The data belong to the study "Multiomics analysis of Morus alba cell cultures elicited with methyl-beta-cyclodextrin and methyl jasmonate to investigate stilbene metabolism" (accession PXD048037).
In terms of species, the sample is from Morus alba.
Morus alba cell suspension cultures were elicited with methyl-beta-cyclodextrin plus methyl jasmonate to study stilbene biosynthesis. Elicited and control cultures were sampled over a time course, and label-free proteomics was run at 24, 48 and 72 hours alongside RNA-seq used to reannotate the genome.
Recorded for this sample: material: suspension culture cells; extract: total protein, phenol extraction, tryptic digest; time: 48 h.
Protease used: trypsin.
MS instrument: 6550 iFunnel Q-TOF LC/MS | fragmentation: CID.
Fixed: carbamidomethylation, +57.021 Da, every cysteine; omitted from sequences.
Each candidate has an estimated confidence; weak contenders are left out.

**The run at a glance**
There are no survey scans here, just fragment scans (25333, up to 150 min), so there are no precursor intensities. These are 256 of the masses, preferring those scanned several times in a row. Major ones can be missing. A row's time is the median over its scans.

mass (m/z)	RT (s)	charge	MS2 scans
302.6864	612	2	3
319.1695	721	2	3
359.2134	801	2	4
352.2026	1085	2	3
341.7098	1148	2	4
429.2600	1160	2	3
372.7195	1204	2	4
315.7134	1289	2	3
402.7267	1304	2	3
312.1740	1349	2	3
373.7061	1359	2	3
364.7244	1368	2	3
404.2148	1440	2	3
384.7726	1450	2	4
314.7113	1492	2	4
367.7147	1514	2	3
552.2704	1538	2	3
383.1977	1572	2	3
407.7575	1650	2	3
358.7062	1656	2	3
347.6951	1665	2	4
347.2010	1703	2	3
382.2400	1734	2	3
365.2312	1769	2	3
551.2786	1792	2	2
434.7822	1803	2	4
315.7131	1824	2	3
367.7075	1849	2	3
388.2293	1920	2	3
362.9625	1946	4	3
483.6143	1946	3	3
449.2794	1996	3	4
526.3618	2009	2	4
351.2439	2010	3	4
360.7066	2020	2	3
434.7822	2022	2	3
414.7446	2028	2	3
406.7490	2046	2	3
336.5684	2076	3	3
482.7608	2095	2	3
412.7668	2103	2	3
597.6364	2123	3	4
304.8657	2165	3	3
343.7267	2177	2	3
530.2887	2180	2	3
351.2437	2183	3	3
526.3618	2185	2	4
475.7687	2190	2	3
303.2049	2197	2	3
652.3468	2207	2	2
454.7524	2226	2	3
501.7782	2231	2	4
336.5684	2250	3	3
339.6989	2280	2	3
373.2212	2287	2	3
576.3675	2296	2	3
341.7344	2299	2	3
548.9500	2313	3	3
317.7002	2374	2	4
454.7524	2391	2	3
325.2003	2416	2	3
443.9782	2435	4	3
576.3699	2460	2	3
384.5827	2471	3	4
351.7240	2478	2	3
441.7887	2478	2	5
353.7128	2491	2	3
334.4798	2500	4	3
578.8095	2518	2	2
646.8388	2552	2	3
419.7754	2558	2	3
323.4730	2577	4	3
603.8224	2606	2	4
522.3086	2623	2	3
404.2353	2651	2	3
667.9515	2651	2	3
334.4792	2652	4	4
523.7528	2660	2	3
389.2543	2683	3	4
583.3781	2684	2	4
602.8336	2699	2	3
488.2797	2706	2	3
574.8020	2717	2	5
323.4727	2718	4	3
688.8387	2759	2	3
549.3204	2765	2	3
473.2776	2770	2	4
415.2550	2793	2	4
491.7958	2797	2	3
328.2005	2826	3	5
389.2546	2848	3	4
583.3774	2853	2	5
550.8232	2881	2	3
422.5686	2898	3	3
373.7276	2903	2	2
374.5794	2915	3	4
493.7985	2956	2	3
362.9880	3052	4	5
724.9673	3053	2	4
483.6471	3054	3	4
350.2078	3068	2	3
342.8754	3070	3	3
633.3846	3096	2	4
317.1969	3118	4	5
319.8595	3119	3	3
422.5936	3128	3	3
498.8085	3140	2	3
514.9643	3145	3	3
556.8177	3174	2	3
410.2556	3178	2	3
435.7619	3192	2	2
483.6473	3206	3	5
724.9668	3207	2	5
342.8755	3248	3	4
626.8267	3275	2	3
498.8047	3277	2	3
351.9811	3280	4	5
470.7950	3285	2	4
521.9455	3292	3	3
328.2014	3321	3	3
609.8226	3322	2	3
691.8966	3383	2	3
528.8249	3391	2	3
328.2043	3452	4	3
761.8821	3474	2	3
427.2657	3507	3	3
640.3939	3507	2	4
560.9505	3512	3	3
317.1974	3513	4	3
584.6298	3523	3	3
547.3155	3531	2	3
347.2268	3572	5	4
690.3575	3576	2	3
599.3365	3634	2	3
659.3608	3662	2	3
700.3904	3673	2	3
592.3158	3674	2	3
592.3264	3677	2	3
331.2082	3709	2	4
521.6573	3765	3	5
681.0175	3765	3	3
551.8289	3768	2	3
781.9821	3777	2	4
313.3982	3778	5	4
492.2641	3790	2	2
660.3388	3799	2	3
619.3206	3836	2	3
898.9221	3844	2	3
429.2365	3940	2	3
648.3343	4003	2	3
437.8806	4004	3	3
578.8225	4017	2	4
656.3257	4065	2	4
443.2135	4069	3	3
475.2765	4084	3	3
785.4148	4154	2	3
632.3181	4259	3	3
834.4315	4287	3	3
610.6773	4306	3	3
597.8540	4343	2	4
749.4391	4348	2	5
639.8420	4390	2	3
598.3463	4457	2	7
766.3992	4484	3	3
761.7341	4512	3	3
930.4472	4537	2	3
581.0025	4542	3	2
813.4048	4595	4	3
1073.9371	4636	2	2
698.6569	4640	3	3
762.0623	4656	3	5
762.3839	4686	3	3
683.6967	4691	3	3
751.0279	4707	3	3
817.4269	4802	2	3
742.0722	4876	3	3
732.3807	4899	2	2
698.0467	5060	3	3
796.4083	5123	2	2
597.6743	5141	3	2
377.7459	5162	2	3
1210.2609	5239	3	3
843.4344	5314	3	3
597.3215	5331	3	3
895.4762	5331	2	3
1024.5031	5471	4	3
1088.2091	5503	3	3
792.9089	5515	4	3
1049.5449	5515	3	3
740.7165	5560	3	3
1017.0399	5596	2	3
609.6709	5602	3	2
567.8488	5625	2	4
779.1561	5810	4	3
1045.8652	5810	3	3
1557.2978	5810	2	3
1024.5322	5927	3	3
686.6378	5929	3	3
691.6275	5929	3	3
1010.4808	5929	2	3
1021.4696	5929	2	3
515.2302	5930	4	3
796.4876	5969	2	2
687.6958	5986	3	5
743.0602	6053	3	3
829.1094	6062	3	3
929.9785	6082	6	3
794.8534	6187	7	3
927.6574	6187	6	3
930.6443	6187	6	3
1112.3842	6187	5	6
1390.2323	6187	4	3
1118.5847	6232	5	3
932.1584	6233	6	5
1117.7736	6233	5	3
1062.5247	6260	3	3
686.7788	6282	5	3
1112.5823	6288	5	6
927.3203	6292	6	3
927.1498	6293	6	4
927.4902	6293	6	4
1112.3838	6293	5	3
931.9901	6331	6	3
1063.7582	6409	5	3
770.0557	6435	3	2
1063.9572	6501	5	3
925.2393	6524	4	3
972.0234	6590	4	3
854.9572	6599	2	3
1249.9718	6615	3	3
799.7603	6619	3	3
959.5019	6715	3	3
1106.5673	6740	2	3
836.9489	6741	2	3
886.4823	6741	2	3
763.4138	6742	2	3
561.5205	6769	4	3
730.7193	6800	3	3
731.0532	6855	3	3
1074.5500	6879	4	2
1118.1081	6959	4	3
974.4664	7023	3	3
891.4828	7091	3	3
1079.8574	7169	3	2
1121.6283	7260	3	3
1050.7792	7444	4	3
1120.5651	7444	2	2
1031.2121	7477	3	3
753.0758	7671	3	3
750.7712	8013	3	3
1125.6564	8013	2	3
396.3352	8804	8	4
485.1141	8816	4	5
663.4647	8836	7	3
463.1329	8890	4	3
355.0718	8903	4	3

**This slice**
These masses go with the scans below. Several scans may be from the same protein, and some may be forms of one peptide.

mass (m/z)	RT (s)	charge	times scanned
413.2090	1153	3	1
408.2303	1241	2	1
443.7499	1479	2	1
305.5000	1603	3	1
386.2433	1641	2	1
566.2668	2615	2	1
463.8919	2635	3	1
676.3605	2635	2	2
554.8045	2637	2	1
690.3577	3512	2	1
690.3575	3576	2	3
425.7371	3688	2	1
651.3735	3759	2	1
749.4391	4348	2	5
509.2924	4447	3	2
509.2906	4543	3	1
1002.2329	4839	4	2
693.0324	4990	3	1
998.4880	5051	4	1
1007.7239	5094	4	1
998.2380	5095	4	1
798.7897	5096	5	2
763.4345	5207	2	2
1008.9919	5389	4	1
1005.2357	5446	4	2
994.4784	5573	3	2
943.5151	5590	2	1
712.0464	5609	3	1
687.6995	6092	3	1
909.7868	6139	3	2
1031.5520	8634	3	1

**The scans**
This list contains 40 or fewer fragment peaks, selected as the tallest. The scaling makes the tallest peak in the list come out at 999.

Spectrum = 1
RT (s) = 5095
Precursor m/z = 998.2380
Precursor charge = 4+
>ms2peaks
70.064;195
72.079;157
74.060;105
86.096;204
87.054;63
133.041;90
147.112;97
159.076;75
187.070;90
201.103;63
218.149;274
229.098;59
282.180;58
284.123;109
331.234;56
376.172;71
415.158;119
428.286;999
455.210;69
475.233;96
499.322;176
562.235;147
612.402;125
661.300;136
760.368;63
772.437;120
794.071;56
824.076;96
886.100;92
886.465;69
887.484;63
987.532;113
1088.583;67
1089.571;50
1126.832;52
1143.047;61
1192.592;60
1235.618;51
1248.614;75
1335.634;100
First choice: DAPMFVVGVNEHEYKPELDIVSNASCTTNCLAPLAK
Reliability: 99%
From: Glyceraldehyde-3-phosphate dehydrogenase (L484_006727, W9RTC6, Morus notabilis)
Peak labels: imm. P 70.064, imm. V 72.079, y1++ 74.060, imm. L/I 86.096, imm. N 87.054, imm. C(cam) 133.041, y1+ 147.112, a2+ 159.076, b2+ 187.070, y2+ 218.149, internal PM 229.098, internal LAP 282.180, b3+ 284.123, y3+ 331.234, b4+ 415.158, y4+ 428.286, internal PELD 455.210, internal PMFV 475.233, y5+ 499.322, b5+ 562.235, y6+ 612.402, b6+ 661.300, b7+ 760.368, y7+ 772.437, b22+++ 824.076, y8+ 886.465, y9+ 987.532, y10+ 1088.583, b30+++ 1126.832, y32+++ 1192.592, b22++ 1235.618, y11+ 1248.614, y12+ 1335.634

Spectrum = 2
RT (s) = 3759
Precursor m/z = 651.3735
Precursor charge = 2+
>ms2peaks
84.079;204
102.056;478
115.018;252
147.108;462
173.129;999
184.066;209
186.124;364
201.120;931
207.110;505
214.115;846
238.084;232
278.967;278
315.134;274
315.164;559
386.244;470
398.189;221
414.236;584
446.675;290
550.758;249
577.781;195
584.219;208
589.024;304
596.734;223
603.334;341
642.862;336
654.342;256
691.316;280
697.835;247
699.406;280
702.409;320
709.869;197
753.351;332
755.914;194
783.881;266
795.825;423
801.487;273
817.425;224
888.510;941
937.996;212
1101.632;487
First choice: TVNVSVVDLTVR
Reliability: 99%
From: a variant or close relative of Glyceraldehyde-3-phosphate dehydrogenase (L484_006727, W9RTC6, Morus notabilis)
Peak labels: a2+ 173.129, b2+ 201.120, b3+ 315.164, b4+ 414.236, y5+ 603.334, prec-NH3++ 642.862, b7+ 699.406, y6+ 702.409, y7+ 801.487, y8+ 888.510, y10+ 1101.632

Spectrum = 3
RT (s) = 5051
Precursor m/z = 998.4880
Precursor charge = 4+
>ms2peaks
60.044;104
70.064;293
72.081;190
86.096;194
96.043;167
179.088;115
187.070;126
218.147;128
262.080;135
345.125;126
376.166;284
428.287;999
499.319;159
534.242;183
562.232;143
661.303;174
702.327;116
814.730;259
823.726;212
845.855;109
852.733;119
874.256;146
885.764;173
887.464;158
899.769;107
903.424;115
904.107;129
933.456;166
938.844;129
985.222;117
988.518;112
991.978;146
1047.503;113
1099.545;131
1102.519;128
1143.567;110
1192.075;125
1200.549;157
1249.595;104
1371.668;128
Against scan 1, the neutral mass is about 1.00 Da heavier. Shared peaks include scan 1's b2+, b5+, b6+, y2+, y4+ and y5+. Shifted by that mass: scan 1's y8+ to 887.464, y9+ to 988.518, y11+ to 1249.595.
First choice: DAPMFVVGVNEHEYKPELDIVSNASCTTN[+0.9840]CLAPLAK
Reliability: 85%
Not ruled out: another sequence or form, probability 15%
From: Glyceraldehyde-3-phosphate dehydrogenase (L484_006727, W9RTC6, Morus notabilis)
Peak labels: imm. S 60.044, imm. P 70.064, imm. V 72.081, imm. L/I 86.096, b2+ 187.070, y2+ 218.147, internal PMF 376.166, y4+ 428.287, y5+ 499.319, a5+ 534.242, b5+ 562.232, b6+ 661.303, b24+++ 885.764, y8+ 887.464, y9+ 988.518, b21++ 1192.075, y11+ 1249.595, b25++ 1371.668

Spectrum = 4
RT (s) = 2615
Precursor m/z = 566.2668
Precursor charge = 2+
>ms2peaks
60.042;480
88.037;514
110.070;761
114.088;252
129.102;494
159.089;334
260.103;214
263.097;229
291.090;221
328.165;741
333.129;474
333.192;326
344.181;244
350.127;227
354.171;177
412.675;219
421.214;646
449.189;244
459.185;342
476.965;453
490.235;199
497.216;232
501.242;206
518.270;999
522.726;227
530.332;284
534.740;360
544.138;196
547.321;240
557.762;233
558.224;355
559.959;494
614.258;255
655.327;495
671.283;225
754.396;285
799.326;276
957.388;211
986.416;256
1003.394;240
First choice: [+27.9949]-FDSVHGQWK
Reliability: 90%
From: Glyceraldehyde-3-phosphate dehydrogenase (L484_006727, W9RTC6, Morus notabilis)
Peak labels: imm. H 110.070, y1-H2O+ 129.102, y5++ 328.165, y2+ 333.192, y7++ 421.214, b4-H2O+ 459.185, y4-NH3+ 501.242, y4+ 518.270, prec-NH3++ 557.762, b5+ 614.258, y5+ 655.327, b6+ 671.283, y6+ 754.396, b7+ 799.326

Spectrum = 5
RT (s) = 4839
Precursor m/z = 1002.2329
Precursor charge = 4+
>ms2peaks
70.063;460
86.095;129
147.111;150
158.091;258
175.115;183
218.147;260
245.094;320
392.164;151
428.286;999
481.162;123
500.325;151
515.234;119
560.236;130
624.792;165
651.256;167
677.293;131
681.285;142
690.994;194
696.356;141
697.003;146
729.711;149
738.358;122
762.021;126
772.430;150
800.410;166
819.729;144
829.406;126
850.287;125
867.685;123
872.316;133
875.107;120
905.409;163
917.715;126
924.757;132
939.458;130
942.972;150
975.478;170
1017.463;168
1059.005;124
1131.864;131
Against scan 1, the neutral mass is about 15.98 Da heavier. The peaks in common include scan 1's y1+, y2+, y4+ and y7+. Moved by the same mass, divided by the ion's charge: scan 1's b6+ to 677.293, b22+++ to 829.406.
First choice: DAPM[+15.9949]FVVGVNEHEYKPELDIVSNASCTTNCLAPLAK
Reliability: 60%
Not ruled out: another sequence or form, probability 40%
From: Glyceraldehyde-3-phosphate dehydrogenase (L484_006727, W9RTC6, Morus notabilis), if the peptide is right
Peak labels: imm. P 70.063, imm. L/I 86.095, y1+ 147.111, y2+ 218.147, y4+ 428.286, y11++ 624.792, b6+ 677.293, y7+ 772.430, b22+++ 829.406

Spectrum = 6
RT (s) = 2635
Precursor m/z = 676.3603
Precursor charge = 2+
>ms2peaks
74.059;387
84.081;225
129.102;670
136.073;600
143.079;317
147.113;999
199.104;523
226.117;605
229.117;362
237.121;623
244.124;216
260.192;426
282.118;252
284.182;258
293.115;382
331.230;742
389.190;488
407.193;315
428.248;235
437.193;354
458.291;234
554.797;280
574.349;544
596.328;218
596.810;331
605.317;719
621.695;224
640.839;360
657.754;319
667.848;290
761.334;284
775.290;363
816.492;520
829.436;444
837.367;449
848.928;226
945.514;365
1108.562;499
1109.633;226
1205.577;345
First choice: AATYEEIKDAIK
Reliability: 99%
From: Glyceraldehyde-3-phosphate dehydrogenase (L484_006727, W9RTC6, Morus notabilis)
Peak labels: imm. T 74.059, imm. K-NH3 84.081, y1-H2O+ 129.102, imm. Y 136.073, b2+ 143.079, y1+ 147.113, b3-H2O+ 226.117, b3+ 244.124, y2+ 260.192, y3+ 331.230, b4-H2O+ 389.190, b4+ 407.193, y4-H2O+ 428.248, y9++ 554.797, y5+ 574.349, y10-H2O++ 596.328, y10-NH3++ 596.810, y10++ 605.317, y11++ 640.839, prec-NH3++ 667.848, y7+ 816.492, y8+ 945.514, y9+ 1108.562, b11+ 1205.577

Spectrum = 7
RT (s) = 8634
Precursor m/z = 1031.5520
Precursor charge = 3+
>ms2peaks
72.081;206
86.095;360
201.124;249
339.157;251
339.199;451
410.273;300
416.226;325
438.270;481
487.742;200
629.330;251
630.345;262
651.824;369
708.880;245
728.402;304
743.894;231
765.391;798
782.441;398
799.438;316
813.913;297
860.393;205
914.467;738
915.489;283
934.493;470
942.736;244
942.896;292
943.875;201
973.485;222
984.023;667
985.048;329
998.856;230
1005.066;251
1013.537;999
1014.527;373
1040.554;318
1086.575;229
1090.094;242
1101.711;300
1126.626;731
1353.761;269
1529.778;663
First choice: unassigned

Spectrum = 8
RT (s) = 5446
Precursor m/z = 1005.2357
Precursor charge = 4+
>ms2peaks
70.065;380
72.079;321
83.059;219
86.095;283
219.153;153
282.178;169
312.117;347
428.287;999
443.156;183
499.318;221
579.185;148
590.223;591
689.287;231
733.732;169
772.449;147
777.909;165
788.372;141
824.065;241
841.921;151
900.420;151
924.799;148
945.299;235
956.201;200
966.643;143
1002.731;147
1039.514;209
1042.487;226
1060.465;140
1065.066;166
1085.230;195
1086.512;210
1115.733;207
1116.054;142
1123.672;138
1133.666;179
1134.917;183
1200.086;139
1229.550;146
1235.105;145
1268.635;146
First choice: [+27.9949]-DAPMFVVGVNEHEYKPELDIVSNASCTTNCLAPLAK
Reliability: 40%
Not ruled out: another sequence or form, probability 60%
From: Glyceraldehyde-3-phosphate dehydrogenase (L484_006727, W9RTC6, Morus notabilis), if the peptide is right
Peak labels: imm. P 70.065, imm. V 72.079, imm. L/I 86.095, internal LAP 282.178, b3+ 312.117, y4+ 428.287, b4+ 443.156, y5+ 499.318, b5+ 590.223, b6+ 689.287, y7+ 772.449, b7+ 788.372, b18++ 1042.487, y34+++ 1268.635

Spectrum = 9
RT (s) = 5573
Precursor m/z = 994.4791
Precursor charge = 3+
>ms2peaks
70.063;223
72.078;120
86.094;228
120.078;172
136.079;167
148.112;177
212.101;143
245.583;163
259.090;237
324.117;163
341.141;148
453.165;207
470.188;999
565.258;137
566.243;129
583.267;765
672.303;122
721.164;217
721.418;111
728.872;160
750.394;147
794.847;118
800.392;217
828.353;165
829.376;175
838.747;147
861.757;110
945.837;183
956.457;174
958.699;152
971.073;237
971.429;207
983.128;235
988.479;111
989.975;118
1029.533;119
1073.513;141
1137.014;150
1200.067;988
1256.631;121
First choice: NPEEIPWGETGADFVVESTGVFTD[+14.0157]KDK
Reliability: 10%
Not ruled out: NPEEIPWGETGADFVVESTGVFTDKD[+14.0157]K, probability 10%; NPEEIPWGETGAD[+14.0157]FVVESTGVFTDKDK, probability 5%; NPEEIPWGETGADFVVE[+14.0157]STGVFTDKDK, probability 5%; another sequence or form, probability 70%
From: Glyceraldehyde-3-phosphate dehydrogenase (L484_006727, W9RTC6, Morus notabilis), if the peptide is right
Peak labels, taking the likeliest candidate: imm. P 70.063, imm. V 72.078, imm. L/I 86.094, imm. F 120.078, b2+ 212.101, internal EE 259.090, b3-NH3+ 324.117, b3+ 341.141, b4-NH3+ 453.165, b4+ 470.188, b5-H2O+ 565.258, b5-NH3+ 566.243, b5+ 583.267, y18-H2O++ 956.457, prec-H2O+++ 988.479, y22++ 1200.067, y23++ 1256.631

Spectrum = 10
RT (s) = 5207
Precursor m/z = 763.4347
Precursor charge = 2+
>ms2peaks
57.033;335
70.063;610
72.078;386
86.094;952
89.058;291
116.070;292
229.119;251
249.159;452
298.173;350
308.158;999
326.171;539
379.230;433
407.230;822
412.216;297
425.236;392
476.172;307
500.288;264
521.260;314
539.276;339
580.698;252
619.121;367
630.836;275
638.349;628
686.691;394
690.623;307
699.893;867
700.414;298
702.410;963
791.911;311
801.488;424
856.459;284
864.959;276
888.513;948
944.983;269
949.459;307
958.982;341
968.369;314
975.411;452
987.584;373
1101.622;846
Relative to scan 2, this peptide measures about 224.12 Da heavier. The peaks in common include scan 2's y6+, y7+, y8+ and y10+. Moved by the same mass: scan 2's b2+ to 425.236 (b4+ here), b3+ to 539.276 (b5+ here), b4+ to 638.349 (b6+ here).
First choice: [+27.9949]-VPTVNVSVVDLTVR
Reliability: 90%
From: a variant or close relative of Glyceraldehyde-3-phosphate dehydrogenase (L484_006727, W9RTC6, Morus notabilis)
Peak labels: imm. P 70.063, imm. V 72.078, imm. L/I 86.094, internal DL 229.119, a3+ 298.173, b3-H2O+ 308.158, b3+ 326.171, b4-H2O+ 407.230, internal PTVN 412.216, b4+ 425.236, b5+ 539.276, b6+ 638.349, y13++ 699.893, y6+ 702.410, y7+ 801.488, y8+ 888.513, y9+ 987.584, y10+ 1101.622

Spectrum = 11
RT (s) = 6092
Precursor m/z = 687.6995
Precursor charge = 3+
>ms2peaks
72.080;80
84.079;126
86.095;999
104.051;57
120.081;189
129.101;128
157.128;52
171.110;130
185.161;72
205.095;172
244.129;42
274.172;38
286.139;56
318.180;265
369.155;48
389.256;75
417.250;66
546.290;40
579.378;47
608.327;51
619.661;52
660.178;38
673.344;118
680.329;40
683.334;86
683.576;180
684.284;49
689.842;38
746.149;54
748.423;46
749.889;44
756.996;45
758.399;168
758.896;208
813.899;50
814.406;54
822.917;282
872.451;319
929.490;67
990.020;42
First choice: FGIVEGLMT[+27.9949]TVHSITATQK
Reliability: 15%
Not ruled out: FGIVEGLMTT[+27.9949]VHSITATQK, probability 15%; another sequence or form, probability 70%
From: Glyceraldehyde-3-phosphate dehydrogenase (L484_006727, W9RTC6, Morus notabilis), if the peptide is right
Peak labels, taking the likeliest candidate: imm. V 72.080, imm. L/I 86.095, imm. M 104.051, imm. F 120.081, y1-H2O+ 129.101, b2+ 205.095, internal VEG 286.139, b3+ 318.180, a4+ 389.256, b4+ 417.250, b5+ 546.290, y17+++ 619.661, y12++ 673.344, y7+ 748.423, y14-NH3++ 749.889, y14++ 758.399, y14++ iso1 758.896, y15-H2O++ 813.899, y15-NH3++ 814.406, y15++ 822.917, y16++ 872.451

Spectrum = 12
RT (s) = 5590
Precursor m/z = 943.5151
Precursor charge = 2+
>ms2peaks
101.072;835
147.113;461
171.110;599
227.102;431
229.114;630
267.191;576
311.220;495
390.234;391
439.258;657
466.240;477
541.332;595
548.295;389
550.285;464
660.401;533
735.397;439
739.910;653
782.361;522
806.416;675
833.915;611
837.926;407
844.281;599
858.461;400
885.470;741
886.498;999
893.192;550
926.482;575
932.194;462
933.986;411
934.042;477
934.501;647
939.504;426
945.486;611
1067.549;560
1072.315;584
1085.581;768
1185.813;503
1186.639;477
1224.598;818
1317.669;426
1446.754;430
First choice: GIVEGLMTTVHSITATQK
Reliability: 75%
Not ruled out: another sequence or form, probability 25%
From: Glyceraldehyde-3-phosphate dehydrogenase (L484_006727, W9RTC6, Morus notabilis), if the peptide is right
Peak labels: y1+ 147.113, b2+ 171.110, y5+ 548.295, y14-H2O++ 735.397, b16++ 806.416, y16++ 858.461, y8+ 885.470, prec-H2O++ 934.501, y10+ 1085.581, y11+ 1186.639, y12+ 1317.669

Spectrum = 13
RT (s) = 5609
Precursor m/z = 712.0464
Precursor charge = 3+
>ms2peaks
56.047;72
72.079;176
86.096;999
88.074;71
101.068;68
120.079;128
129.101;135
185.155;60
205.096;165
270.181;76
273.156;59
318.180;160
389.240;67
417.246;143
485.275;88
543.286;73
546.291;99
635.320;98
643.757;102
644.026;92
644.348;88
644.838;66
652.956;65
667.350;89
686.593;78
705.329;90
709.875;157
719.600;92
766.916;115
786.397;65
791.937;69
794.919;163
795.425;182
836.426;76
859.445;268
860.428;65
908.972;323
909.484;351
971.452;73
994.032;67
First choice: FGIVEGLMTTVHSITATQKT
Reliability: 90%
From: Glyceraldehyde-3-phosphate dehydrogenase (L484_006727, W9RTC6, Morus notabilis)
Peak labels: imm. V 72.079, imm. L/I 86.096, imm. F 120.079, b2+ 205.096, internal GIV 270.181, b3+ 318.180, b4+ 417.246, b5+ 546.291, y12++ 644.348, y13++ 709.875, y15-NH3++ 786.397, y15++ 794.919, y15++ iso1 795.425, y16++ 859.445, y17++ 908.972, y19++ 994.032

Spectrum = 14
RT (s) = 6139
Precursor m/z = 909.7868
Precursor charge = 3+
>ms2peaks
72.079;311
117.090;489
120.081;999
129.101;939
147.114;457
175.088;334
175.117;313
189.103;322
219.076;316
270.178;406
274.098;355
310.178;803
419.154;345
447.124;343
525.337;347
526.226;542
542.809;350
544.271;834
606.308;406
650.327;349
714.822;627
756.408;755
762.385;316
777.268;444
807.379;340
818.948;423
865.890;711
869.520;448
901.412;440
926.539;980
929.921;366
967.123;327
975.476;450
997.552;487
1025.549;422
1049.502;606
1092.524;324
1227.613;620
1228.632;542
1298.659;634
First choice: LKDFQFFVGESMADDAGLVLAYYK
Reliability: 90%
From: Translationally-controlled tumor protein homolog (L484_023512, W9RVE9, Morus notabilis)
Peak labels: imm. V 72.079, imm. F 120.081, y1+ 147.114, y2+ 310.178, y4+ 544.271, b10++ 606.308, b6-NH3+ 762.385, b15++ 865.890, y7+ 869.520, b16++ 901.412, y8+ 926.539, b17++ 929.921, y9+ 997.552, b8+ 1025.549, b20++ 1092.524, y11+ 1227.613, b11+ 1298.659

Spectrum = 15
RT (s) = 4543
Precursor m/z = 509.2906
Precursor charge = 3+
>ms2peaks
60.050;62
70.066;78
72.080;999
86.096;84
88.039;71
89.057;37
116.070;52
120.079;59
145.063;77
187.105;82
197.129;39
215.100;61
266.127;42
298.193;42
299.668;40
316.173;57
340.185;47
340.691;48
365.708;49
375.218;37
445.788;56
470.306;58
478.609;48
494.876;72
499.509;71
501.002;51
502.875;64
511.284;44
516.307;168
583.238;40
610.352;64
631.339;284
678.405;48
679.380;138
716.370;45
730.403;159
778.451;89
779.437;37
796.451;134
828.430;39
First choice: VPTVNVSVVDLT[+27.9949]VR
Reliability: 35%
Not ruled out: another sequence or form, probability 65%
From: a variant or close relative of Glyceraldehyde-3-phosphate dehydrogenase (L484_006727, W9RTC6, Morus notabilis), if the peptide is right
Peak labels: imm. P 70.066, imm. V 72.080, imm. L/I 86.096, imm. D 88.039, internal VS 187.105, b2+ 197.129, internal VD 215.100, y5++ 316.173, y6++ 365.708, b5+ 511.284, y4+ 516.307, b6+ 610.352, y5+ 631.339, b7-H2O+ 679.380, y6+ 730.403, b8-H2O+ 778.451, b8-NH3+ 779.437, b8+ 796.451

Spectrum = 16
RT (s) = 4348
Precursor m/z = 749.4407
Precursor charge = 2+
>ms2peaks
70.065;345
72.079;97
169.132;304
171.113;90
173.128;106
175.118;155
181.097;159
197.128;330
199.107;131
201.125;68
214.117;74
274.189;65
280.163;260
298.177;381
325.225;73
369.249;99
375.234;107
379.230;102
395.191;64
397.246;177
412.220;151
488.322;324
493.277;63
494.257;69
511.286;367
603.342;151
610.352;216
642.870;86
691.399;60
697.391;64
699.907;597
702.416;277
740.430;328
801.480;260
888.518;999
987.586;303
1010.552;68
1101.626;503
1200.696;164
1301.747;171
Relative to scan 10, this peptide measures about 27.99 Da lighter. The peaks in common include that scan's y6+, y7+, y8+, y9+, y10+ and y13++. Shifted by that mass: that scan's b3+ to 298.177, b4+ to 397.246, b5+ to 511.286, b6+ to 610.352.
First choice: VPTVNVSVVDLTVR
Reliability: 99%
From: a variant or close relative of Glyceraldehyde-3-phosphate dehydrogenase (L484_006727, W9RTC6, Morus notabilis)
Peak labels: imm. P 70.065, imm. V 72.079, a2+ 169.132, internal PT-CO 171.113, internal TV-CO 173.128, y1+ 175.118, internal PT-H2O 181.097, b2+ 197.128, internal PT 199.107, internal TV 201.125, y2+ 274.189, b3-H2O+ 280.163, b3+ 298.177, a4+ 369.249, y3+ 375.234, b4-H2O+ 379.230, b4+ 397.246, internal PTVN 412.220, y4+ 488.322, b5-H2O+ 493.277, b5-NH3+ 494.257, b5+ 511.286, y5+ 603.342, b6+ 610.352, y12-NH3++ 642.870, y13-NH3++ 691.399, b7+ 697.391, y13++ 699.907, y6+ 702.416, prec-H2O++ 740.430, y7+ 801.480, y8+ 888.518, y9+ 987.586, b10+ 1010.552, y10+ 1101.626, y11+ 1200.696, y12+ 1301.747

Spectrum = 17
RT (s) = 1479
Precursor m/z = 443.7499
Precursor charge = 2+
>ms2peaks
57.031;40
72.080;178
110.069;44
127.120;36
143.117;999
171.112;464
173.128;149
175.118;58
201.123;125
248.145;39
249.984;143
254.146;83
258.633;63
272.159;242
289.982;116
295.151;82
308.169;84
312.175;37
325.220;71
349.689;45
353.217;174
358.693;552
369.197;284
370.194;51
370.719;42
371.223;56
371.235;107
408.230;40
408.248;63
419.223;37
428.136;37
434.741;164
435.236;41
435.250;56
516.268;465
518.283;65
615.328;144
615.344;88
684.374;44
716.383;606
First choice: AVTVFGHR
Reliability: 99%
From: Glyceraldehyde-3-phosphate dehydrogenase (L484_006727, W9RTC6, Morus notabilis)
Peak labels: imm. V 72.080, imm. H 110.069, a2+ 143.117, b2+ 171.112, internal VT-CO 173.128, y1+ 175.118, internal VT 201.123, b3-H2O+ 254.146, y4++ 258.633, b3+ 272.159, y2-NH3+ 295.151, y5++ 308.169, y2+ 312.175, y6-H2O++ 349.689, b4-H2O+ 353.217, y6++ 358.693, y3+ 369.197, b4+ 371.235, y7++ 408.230, prec-H2O++ 434.741, prec-NH3++ 435.236, y4+ 516.268, y5+ 615.328, y6+ 716.383

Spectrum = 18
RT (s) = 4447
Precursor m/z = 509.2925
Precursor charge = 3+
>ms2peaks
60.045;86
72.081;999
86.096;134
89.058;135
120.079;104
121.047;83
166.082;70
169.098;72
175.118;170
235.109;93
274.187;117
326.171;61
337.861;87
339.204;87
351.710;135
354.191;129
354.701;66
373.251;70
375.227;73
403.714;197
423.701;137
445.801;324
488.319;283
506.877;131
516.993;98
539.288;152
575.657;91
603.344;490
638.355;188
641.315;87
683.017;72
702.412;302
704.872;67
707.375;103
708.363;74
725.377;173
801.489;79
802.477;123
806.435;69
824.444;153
Same neutral mass as scan 10, in a different charge state, but 13 min earlier. The peaks in common include that scan's b3+, b5+, b6+, y6+ and y7+.
First choice: [+27.9949]-VPTVNVSVVDLTVR
Reliability: 85%
Not ruled out: another sequence or form, probability 15%
From: a variant or close relative of Glyceraldehyde-3-phosphate dehydrogenase (L484_006727, W9RTC6, Morus notabilis)
Peak labels: imm. S 60.045, imm. V 72.081, imm. L/I 86.096, y1+ 175.118, y2+ 274.187, b3+ 326.171, y6++ 351.710, y4+ 488.319, b5+ 539.288, y5+ 603.344, b6+ 638.355, y6+ 702.412, b7-H2O+ 707.375, b7-NH3+ 708.363, b7+ 725.377, y7+ 801.489, b8-H2O+ 806.435, b8+ 824.444

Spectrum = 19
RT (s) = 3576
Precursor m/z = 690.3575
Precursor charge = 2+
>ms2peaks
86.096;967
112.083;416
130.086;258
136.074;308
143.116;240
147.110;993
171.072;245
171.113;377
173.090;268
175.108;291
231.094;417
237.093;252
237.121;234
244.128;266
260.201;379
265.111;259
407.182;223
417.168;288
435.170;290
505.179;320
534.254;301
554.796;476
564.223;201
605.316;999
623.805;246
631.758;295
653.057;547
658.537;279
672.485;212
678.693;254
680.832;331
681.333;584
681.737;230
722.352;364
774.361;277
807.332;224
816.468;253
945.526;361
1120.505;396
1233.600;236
First choice: [+27.9949]-AATYEEIKDAIK
Reliability: 40%
Not ruled out: another sequence or form, probability 60%
From: Glyceraldehyde-3-phosphate dehydrogenase (L484_006727, W9RTC6, Morus notabilis), if the peptide is right
Peak labels: imm. L/I 86.096, y1-NH3+ 130.086, imm. Y 136.074, y1+ 147.110, b2+ 171.072, internal AT 173.090, a3+ 244.128, y2+ 260.201, b4-H2O+ 417.168, y9++ 554.796, b5+ 564.223, y10++ 605.316, prec-H2O++ 681.333, y7+ 816.468, y8+ 945.526, b10+ 1120.505, b11+ 1233.600

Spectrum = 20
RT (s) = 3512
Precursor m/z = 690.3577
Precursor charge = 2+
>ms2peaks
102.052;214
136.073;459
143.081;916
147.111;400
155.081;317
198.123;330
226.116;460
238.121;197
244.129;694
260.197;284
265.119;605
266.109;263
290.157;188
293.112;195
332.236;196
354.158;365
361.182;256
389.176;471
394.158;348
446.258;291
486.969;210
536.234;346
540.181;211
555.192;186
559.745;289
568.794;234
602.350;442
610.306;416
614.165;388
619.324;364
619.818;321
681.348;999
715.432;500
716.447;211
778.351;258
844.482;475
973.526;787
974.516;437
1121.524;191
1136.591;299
Against scan 6, this peptide measures about 27.99 Da heavier. Recurring here: that scan's b2+, b3+, y1+ and y2+. Shifted by that mass, divided by the ion's charge: that scan's y5+ to 602.350, y7+ to 844.482, y8+ to 973.526, y9++ to 568.794, y10++ to 619.324.
First choice: AATYEEIK[+27.9949]DAIK
Reliability: 90%
From: Glyceraldehyde-3-phosphate dehydrogenase (L484_006727, W9RTC6, Morus notabilis)
Peak labels: imm. Y 136.073, b2+ 143.081, y1+ 147.111, b3-H2O+ 226.116, b3+ 244.129, y2+ 260.197, internal TY 265.119, internal YE 293.112, b4-H2O+ 389.176, internal TYE 394.158, y4+ 446.258, b5+ 536.234, y9++ 568.794, y5+ 602.350, y10-H2O++ 610.306, y10++ 619.324, prec-H2O++ 681.348, y6+ 715.432, b7+ 778.351, y7+ 844.482, y8+ 973.526, y9+ 1136.591

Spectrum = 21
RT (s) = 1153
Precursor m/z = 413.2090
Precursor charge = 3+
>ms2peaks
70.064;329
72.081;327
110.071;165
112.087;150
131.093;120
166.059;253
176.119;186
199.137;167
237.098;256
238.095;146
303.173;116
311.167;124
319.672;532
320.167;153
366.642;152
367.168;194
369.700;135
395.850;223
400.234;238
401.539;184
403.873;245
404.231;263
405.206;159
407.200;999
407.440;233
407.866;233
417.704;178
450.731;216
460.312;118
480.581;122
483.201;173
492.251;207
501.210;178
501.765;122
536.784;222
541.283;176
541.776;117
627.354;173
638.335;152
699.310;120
First choice: [+27.9949]-HATYVPHTAGR
Reliability: 75%
Not ruled out: another sequence or form, probability 25%
From: 40S ribosomal protein S5 (L484_012437, W9RQK6, Morus notabilis), if the peptide is right
Peak labels: imm. P 70.064, imm. V 72.081, imm. H 110.071, imm. R-NH3 112.087, b1+ 166.059, b2+ 237.098, y3+ 303.173, y6++ 319.672, y4+ 404.231, prec-H2O+++ 407.200, b7++ 417.704, y8++ 450.731, b4-H2O+ 483.201, y9-H2O++ 492.251, b4+ 501.210, y10++ 536.784, y5+ 541.283, y6+ 638.335

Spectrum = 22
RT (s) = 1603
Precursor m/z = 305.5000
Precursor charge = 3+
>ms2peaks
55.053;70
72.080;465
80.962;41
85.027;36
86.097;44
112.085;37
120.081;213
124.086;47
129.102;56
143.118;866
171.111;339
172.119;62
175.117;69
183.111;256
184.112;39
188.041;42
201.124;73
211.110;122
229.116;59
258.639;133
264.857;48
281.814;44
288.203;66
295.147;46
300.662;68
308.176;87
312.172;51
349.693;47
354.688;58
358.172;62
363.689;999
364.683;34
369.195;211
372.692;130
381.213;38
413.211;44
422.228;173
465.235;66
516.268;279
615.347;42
Against scan 17, this peptide measures about 27.99 Da heavier. Shared peaks include scan 17's b2+, y1+, y2+, y3+, y4+, y4++ and y5++. Moved by the same mass, divided by the ion's charge: that scan's y6++ to 372.692, y7++ to 422.228.
First choice: AVT[+27.9949]VFGHR
Reliability: 90%
From: Glyceraldehyde-3-phosphate dehydrogenase (L484_006727, W9RTC6, Morus notabilis)
Peak labels: imm. V 72.080, imm. F 120.081, a2+ 143.118, b2+ 171.111, y1+ 175.117, internal VT[+27.9949]-CO 201.124, internal VT[+27.9949]-H2O 211.110, internal VT[+27.9949] 229.116, y4++ 258.639, y2-NH3+ 295.147, y5++ 308.176, y2+ 312.172, y6-H2O++ 363.689, y3+ 369.195, y6++ 372.692, b4-H2O+ 381.213, y7++ 422.228, y4+ 516.268, y5+ 615.347

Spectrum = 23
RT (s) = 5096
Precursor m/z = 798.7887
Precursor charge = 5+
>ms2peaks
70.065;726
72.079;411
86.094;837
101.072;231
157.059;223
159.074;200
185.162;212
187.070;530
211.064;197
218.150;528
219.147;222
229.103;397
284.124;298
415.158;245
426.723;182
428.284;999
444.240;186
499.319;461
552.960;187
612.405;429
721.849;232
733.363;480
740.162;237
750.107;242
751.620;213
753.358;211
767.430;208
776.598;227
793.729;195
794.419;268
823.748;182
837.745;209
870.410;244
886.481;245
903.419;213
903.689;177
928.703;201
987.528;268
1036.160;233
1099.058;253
Same neutral mass as scan 1, in a different charge state and at about the same time. Recurring here: that scan's b3+, b4+, y2+, y4+, y5+, y6+, y8+ and y9+.
First choice: DAPMFVVGVNEHEYKPELDIVSNASCTTNCLAPLAK
Reliability: 90%
From: Glyceraldehyde-3-phosphate dehydrogenase (L484_006727, W9RTC6, Morus notabilis)
Peak labels: imm. P 70.065, imm. V 72.079, imm. L/I 86.094, a2+ 159.074, b2+ 187.070, y2+ 218.150, b3+ 284.124, b4+ 415.158, y4+ 428.284, y5+ 499.319, y6+ 612.405, y8+ 886.481, y9+ 987.528

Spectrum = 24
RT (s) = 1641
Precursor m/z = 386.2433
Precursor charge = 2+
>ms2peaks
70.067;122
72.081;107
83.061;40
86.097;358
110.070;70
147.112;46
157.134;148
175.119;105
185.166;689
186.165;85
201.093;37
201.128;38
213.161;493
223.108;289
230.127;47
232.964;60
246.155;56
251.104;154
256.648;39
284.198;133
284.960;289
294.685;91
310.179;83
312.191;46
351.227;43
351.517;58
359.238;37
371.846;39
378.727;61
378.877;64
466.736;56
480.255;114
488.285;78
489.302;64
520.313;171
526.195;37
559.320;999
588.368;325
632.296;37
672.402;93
First choice: VIAEIAR
Reliability: 90%
From: Heterodimeric geranylgeranyl pyrophosphate synthase small subunit (L484_001146, W9RIP4, Morus notabilis)
Peak labels: imm. V 72.081, imm. L/I 86.097, y1+ 175.119, a2+ 185.166, b2+ 213.161, y2+ 246.155, b3+ 284.198, y3+ 359.238, y4+ 488.285, y5+ 559.320, y6+ 672.402

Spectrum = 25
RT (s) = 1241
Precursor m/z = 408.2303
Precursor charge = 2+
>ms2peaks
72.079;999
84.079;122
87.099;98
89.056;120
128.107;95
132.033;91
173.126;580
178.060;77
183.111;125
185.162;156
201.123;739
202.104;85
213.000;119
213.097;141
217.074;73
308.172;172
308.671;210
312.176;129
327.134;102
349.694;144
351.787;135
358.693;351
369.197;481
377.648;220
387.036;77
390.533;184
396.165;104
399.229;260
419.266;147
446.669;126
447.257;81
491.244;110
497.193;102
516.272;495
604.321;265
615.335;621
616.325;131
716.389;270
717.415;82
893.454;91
Compared with scan 17, this peptide measures about 71.04 Da lighter. The peaks in common include scan 17's y2+, y3+, y4+, y5+, y5++, y6+ and y6++. Moved by the same mass: scan 17's b3+ to 201.123 (b2+ here).
First choice: VTVFGHR
Reliability: 98%
From: Glyceraldehyde-3-phosphate dehydrogenase (L484_006727, W9RTC6, Morus notabilis)
Peak labels: imm. V 72.079, a2+ 173.126, b2-H2O+ 183.111, b2+ 201.123, y5++ 308.172, y2+ 312.176, y6-H2O++ 349.694, y6++ 358.693, y3+ 369.197, prec-H2O++ 399.229, a4+ 419.266, b4+ 447.257, y4+ 516.272, y5+ 615.335, y6+ 716.389

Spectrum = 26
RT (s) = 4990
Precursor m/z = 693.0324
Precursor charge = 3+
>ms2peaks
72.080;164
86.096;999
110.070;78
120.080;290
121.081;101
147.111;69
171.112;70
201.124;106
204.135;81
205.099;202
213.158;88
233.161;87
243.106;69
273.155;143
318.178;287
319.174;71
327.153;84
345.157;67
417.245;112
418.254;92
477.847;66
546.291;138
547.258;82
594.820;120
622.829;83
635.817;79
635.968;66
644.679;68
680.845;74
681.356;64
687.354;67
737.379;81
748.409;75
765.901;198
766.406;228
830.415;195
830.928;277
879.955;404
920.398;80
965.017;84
First choice: unknown

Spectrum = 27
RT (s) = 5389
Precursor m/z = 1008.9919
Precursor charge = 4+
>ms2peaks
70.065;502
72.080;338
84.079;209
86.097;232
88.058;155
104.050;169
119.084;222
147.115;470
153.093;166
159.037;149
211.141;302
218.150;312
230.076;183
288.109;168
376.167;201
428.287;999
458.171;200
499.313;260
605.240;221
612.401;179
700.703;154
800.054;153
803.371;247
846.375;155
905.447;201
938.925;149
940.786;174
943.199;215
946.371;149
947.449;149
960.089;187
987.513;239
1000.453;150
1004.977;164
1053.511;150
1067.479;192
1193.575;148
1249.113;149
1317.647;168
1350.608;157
First choice: [+43.0058]-DAPMFVVGVNEHEYKPELDIVSNASCTTNCLAPLAK
Reliability: 40%
Not ruled out: another sequence or form, probability 60%
From: Glyceraldehyde-3-phosphate dehydrogenase (L484_006727, W9RTC6, Morus notabilis), if the peptide is right
Peak labels: imm. P 70.065, imm. V 72.080, imm. K-NH3 84.079, imm. L/I 86.097, y1+ 147.115, b1+ 159.037, y2+ 218.150, b2+ 230.076, internal PMF 376.167, y4+ 428.287, b4+ 458.171, b5+ 605.240, y6+ 612.401, b7+ 803.371, y9+ 987.513, y12-H2O+ 1317.647

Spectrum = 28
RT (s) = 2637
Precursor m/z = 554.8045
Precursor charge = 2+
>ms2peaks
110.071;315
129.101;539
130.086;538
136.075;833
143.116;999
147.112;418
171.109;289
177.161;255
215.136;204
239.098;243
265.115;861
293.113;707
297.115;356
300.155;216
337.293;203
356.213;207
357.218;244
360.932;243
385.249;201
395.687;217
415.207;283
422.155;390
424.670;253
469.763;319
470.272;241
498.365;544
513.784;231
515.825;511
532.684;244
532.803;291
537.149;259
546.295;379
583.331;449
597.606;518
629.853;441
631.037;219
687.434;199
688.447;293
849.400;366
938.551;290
First choice: YEEIKDAIK
Reliability: 90%
From: Glyceraldehyde-3-phosphate dehydrogenase (L484_006727, W9RTC6, Morus notabilis)
Peak labels: y1-H2O+ 129.101, y1-NH3+ 130.086, imm. Y 136.075, y1+ 147.112, a2+ 265.115, b2+ 293.113, internal DAI 300.155, b3+ 422.155, y6+ 687.434, b7+ 849.400

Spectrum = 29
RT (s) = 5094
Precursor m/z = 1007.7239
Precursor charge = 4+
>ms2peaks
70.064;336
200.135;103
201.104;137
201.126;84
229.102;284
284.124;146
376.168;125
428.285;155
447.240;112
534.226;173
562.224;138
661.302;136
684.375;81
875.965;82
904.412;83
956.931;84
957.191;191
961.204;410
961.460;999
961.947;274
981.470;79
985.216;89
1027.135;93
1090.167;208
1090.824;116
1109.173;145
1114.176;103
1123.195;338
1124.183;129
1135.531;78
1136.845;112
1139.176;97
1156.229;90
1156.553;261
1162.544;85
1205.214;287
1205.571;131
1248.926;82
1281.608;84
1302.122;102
First choice: DAPMFVVGVNEHEYKPELDIVSNASCTTNCLAPLAK, carrying a potassium ion in place of a proton (+37.956 Da) at an undetermined site
Reliability: 40%
Not ruled out: another sequence or form, probability 60%
From: Glyceraldehyde-3-phosphate dehydrogenase (L484_006727, W9RTC6, Morus notabilis), if the peptide is right
Peak labels: imm. P 70.064, y2-NH3+ 201.126, b3+ 284.124, internal PMF 376.168, y4+ 428.285, b5+ 562.224, b6+ 661.302, y34++++ 961.204, y34++++ iso1 961.460, y29+++ 1090.167, y30+++ 1123.195, y31+++ 1156.229, y21++ 1156.553, y33+++ 1248.926, y23++ 1302.122

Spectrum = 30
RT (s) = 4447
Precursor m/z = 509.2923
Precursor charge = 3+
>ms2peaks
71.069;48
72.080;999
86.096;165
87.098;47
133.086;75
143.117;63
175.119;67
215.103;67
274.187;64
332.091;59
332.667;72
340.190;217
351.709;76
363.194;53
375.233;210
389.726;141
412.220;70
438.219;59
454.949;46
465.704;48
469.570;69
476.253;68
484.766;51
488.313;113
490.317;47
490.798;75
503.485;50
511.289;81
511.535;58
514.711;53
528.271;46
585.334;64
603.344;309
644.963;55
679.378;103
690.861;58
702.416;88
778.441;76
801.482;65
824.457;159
The same precursor as scan 18 and at about the same time. The peaks in common include that scan's b8+, y1+, y2+, y4+, y5+, y6+, y6++ and y7+.
First choice: [+27.9949]-VPTVNVSVVDLTVR
Reliability: 50%
Not ruled out: VPTVNVS[+27.9949]VVDLTVR, probability 35%; another sequence or form, probability 15%
From: a variant or close relative of Glyceraldehyde-3-phosphate dehydrogenase (L484_006727, W9RTC6, Morus notabilis)
Peak labels, taking the likeliest candidate: imm. V 72.080, imm. L/I 86.096, y1+ 175.119, internal VD 215.103, y2+ 274.187, y6++ 351.709, y3+ 375.233, internal PTVN 412.220, y4+ 488.313, internal PTVNV 511.289, y5-H2O+ 585.334, y5+ 603.344, y6+ 702.416, y7+ 801.482, b8+ 824.457

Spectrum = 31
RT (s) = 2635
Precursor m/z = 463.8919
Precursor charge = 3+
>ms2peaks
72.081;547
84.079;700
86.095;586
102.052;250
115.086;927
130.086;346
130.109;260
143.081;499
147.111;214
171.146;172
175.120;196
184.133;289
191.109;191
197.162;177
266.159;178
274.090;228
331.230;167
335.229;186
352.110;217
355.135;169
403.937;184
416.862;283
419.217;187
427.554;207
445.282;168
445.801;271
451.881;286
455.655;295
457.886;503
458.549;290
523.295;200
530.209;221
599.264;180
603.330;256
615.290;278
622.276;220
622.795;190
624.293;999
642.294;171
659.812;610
First choice: unassigned

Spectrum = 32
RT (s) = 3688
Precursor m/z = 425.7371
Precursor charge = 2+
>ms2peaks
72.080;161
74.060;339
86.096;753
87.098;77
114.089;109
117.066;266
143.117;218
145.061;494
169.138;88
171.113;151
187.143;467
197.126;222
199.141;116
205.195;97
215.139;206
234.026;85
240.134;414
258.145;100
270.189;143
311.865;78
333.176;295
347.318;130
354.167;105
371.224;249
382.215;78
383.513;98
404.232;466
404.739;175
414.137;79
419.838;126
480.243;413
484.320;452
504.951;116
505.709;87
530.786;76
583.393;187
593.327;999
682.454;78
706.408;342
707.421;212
First choice: [+43.0058]-TLLFGEK
Reliability: 90%
From: Glyceraldehyde-3-phosphate dehydrogenase (L484_006727, W9RTC6, Morus notabilis)
Peak labels: imm. T 74.060, imm. L/I 86.096, a1+ 117.066, b1+ 145.061, b2-H2O+ 240.134, b2+ 258.145, y3+ 333.176, b3+ 371.224, y4+ 480.243, y5+ 593.327, y6+ 706.408

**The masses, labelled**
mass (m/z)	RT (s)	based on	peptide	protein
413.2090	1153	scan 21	[+27.9949]-HATYVPHTAGR (uncertain)	40S ribosomal protein S5 (W9RQK6), if the peptide is right
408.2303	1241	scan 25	VTVFGHR	Glyceraldehyde-3-phosphate dehydrogenase (W9RTC6)
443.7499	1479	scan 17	AVTVFGHR	Glyceraldehyde-3-phosphate dehydrogenase (W9RTC6)
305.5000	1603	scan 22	AVT[+27.9949]VFGHR	Glyceraldehyde-3-phosphate dehydrogenase (W9RTC6)
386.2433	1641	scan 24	VIAEIAR	Heterodimeric geranylgeranyl pyrophosphate synthase small subunit (W9RIP4)
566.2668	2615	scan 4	[+27.9949]-FDSVHGQWK	Glyceraldehyde-3-phosphate dehydrogenase (W9RTC6)
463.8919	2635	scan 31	unknown	-
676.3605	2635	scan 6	AATYEEIKDAIK	Glyceraldehyde-3-phosphate dehydrogenase (W9RTC6)
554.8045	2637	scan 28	YEEIKDAIK	Glyceraldehyde-3-phosphate dehydrogenase (W9RTC6)
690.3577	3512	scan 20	AATYEEIK[+27.9949]DAIK	Glyceraldehyde-3-phosphate dehydrogenase (W9RTC6)
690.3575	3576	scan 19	[+27.9949]-AATYEEIKDAIK (only a guess)	Glyceraldehyde-3-phosphate dehydrogenase (W9RTC6), if the peptide is right
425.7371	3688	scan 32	[+43.0058]-TLLFGEK	Glyceraldehyde-3-phosphate dehydrogenase (W9RTC6)
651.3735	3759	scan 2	TVNVSVVDLTVR	a variant or close relative of Glyceraldehyde-3-phosphate dehydrogenase (W9RTC6)
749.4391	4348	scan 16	VPTVNVSVVDLTVR	a variant or close relative of Glyceraldehyde-3-phosphate dehydrogenase (W9RTC6)
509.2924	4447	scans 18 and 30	[+27.9949]-VPTVNVSVVDLTVR	a variant or close relative of Glyceraldehyde-3-phosphate dehydrogenase (W9RTC6)
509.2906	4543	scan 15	VPTVNVSVVDLT[+27.9949]VR (only a guess)	a variant or close relative of Glyceraldehyde-3-phosphate dehydrogenase (W9RTC6), if the peptide is right
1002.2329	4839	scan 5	DAPM[+15.9949]FVVGVNEHEYKPELDIVSNASCTTNCLAPLAK (uncertain)	Glyceraldehyde-3-phosphate dehydrogenase (W9RTC6), if the peptide is right
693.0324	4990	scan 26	unknown	-
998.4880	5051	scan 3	DAPMFVVGVNEHEYKPELDIVSNASCTTN[+0.9840]CLAPLAK	Glyceraldehyde-3-phosphate dehydrogenase (W9RTC6)
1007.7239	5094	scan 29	DAPMFVVGVNEHEYKPELDIVSNASCTTNCLAPLAK plus a potassium ion in place of a proton (+37.956 Da), site not determined (only a guess)	Glyceraldehyde-3-phosphate dehydrogenase (W9RTC6), if the peptide is right
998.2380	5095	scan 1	DAPMFVVGVNEHEYKPELDIVSNASCTTNCLAPLAK	Glyceraldehyde-3-phosphate dehydrogenase (W9RTC6)
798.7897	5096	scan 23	DAPMFVVGVNEHEYKPELDIVSNASCTTNCLAPLAK	Glyceraldehyde-3-phosphate dehydrogenase (W9RTC6)
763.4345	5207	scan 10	[+27.9949]-VPTVNVSVVDLTVR	a variant or close relative of Glyceraldehyde-3-phosphate dehydrogenase (W9RTC6)
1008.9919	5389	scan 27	[+43.0058]-DAPMFVVGVNEHEYKPELDIVSNASCTTNCLAPLAK (only a guess)	Glyceraldehyde-3-phosphate dehydrogenase (W9RTC6), if the peptide is right
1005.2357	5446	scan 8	[+27.9949]-DAPMFVVGVNEHEYKPELDIVSNASCTTNCLAPLAK (only a guess)	Glyceraldehyde-3-phosphate dehydrogenase (W9RTC6), if the peptide is right
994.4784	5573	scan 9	NPEEIPWGETGADFVVESTGVFTD[+14.0157]KDK (only a guess)	Glyceraldehyde-3-phosphate dehydrogenase (W9RTC6), if the peptide is right
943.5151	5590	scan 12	GIVEGLMTTVHSITATQK (uncertain)	Glyceraldehyde-3-phosphate dehydrogenase (W9RTC6), if the peptide is right
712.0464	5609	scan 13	FGIVEGLMTTVHSITATQKT	Glyceraldehyde-3-phosphate dehydrogenase (W9RTC6)
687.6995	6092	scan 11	FGIVEGLMT[+27.9949]TVHSITATQK (only a guess)	Glyceraldehyde-3-phosphate dehydrogenase (W9RTC6), if the peptide is right
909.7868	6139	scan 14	LKDFQFFVGESMADDAGLVLAYYK	Translationally-controlled tumor protein homolog (W9RVE9)
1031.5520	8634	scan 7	unknown	-

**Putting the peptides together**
- Scans 1, 2, 3, 4, 6, 10, 13, 16, 17, 18, 20, 22, 23, 25, 28, 30 and 32: 10 peptides of Glyceraldehyde-3-phosphate dehydrogenase (L484_006727, W9RTC6, Morus notabilis) or of its close relatives. Scans 5, 8, 9, 11, 12, 15, 19, 27 and 29 may belong here too.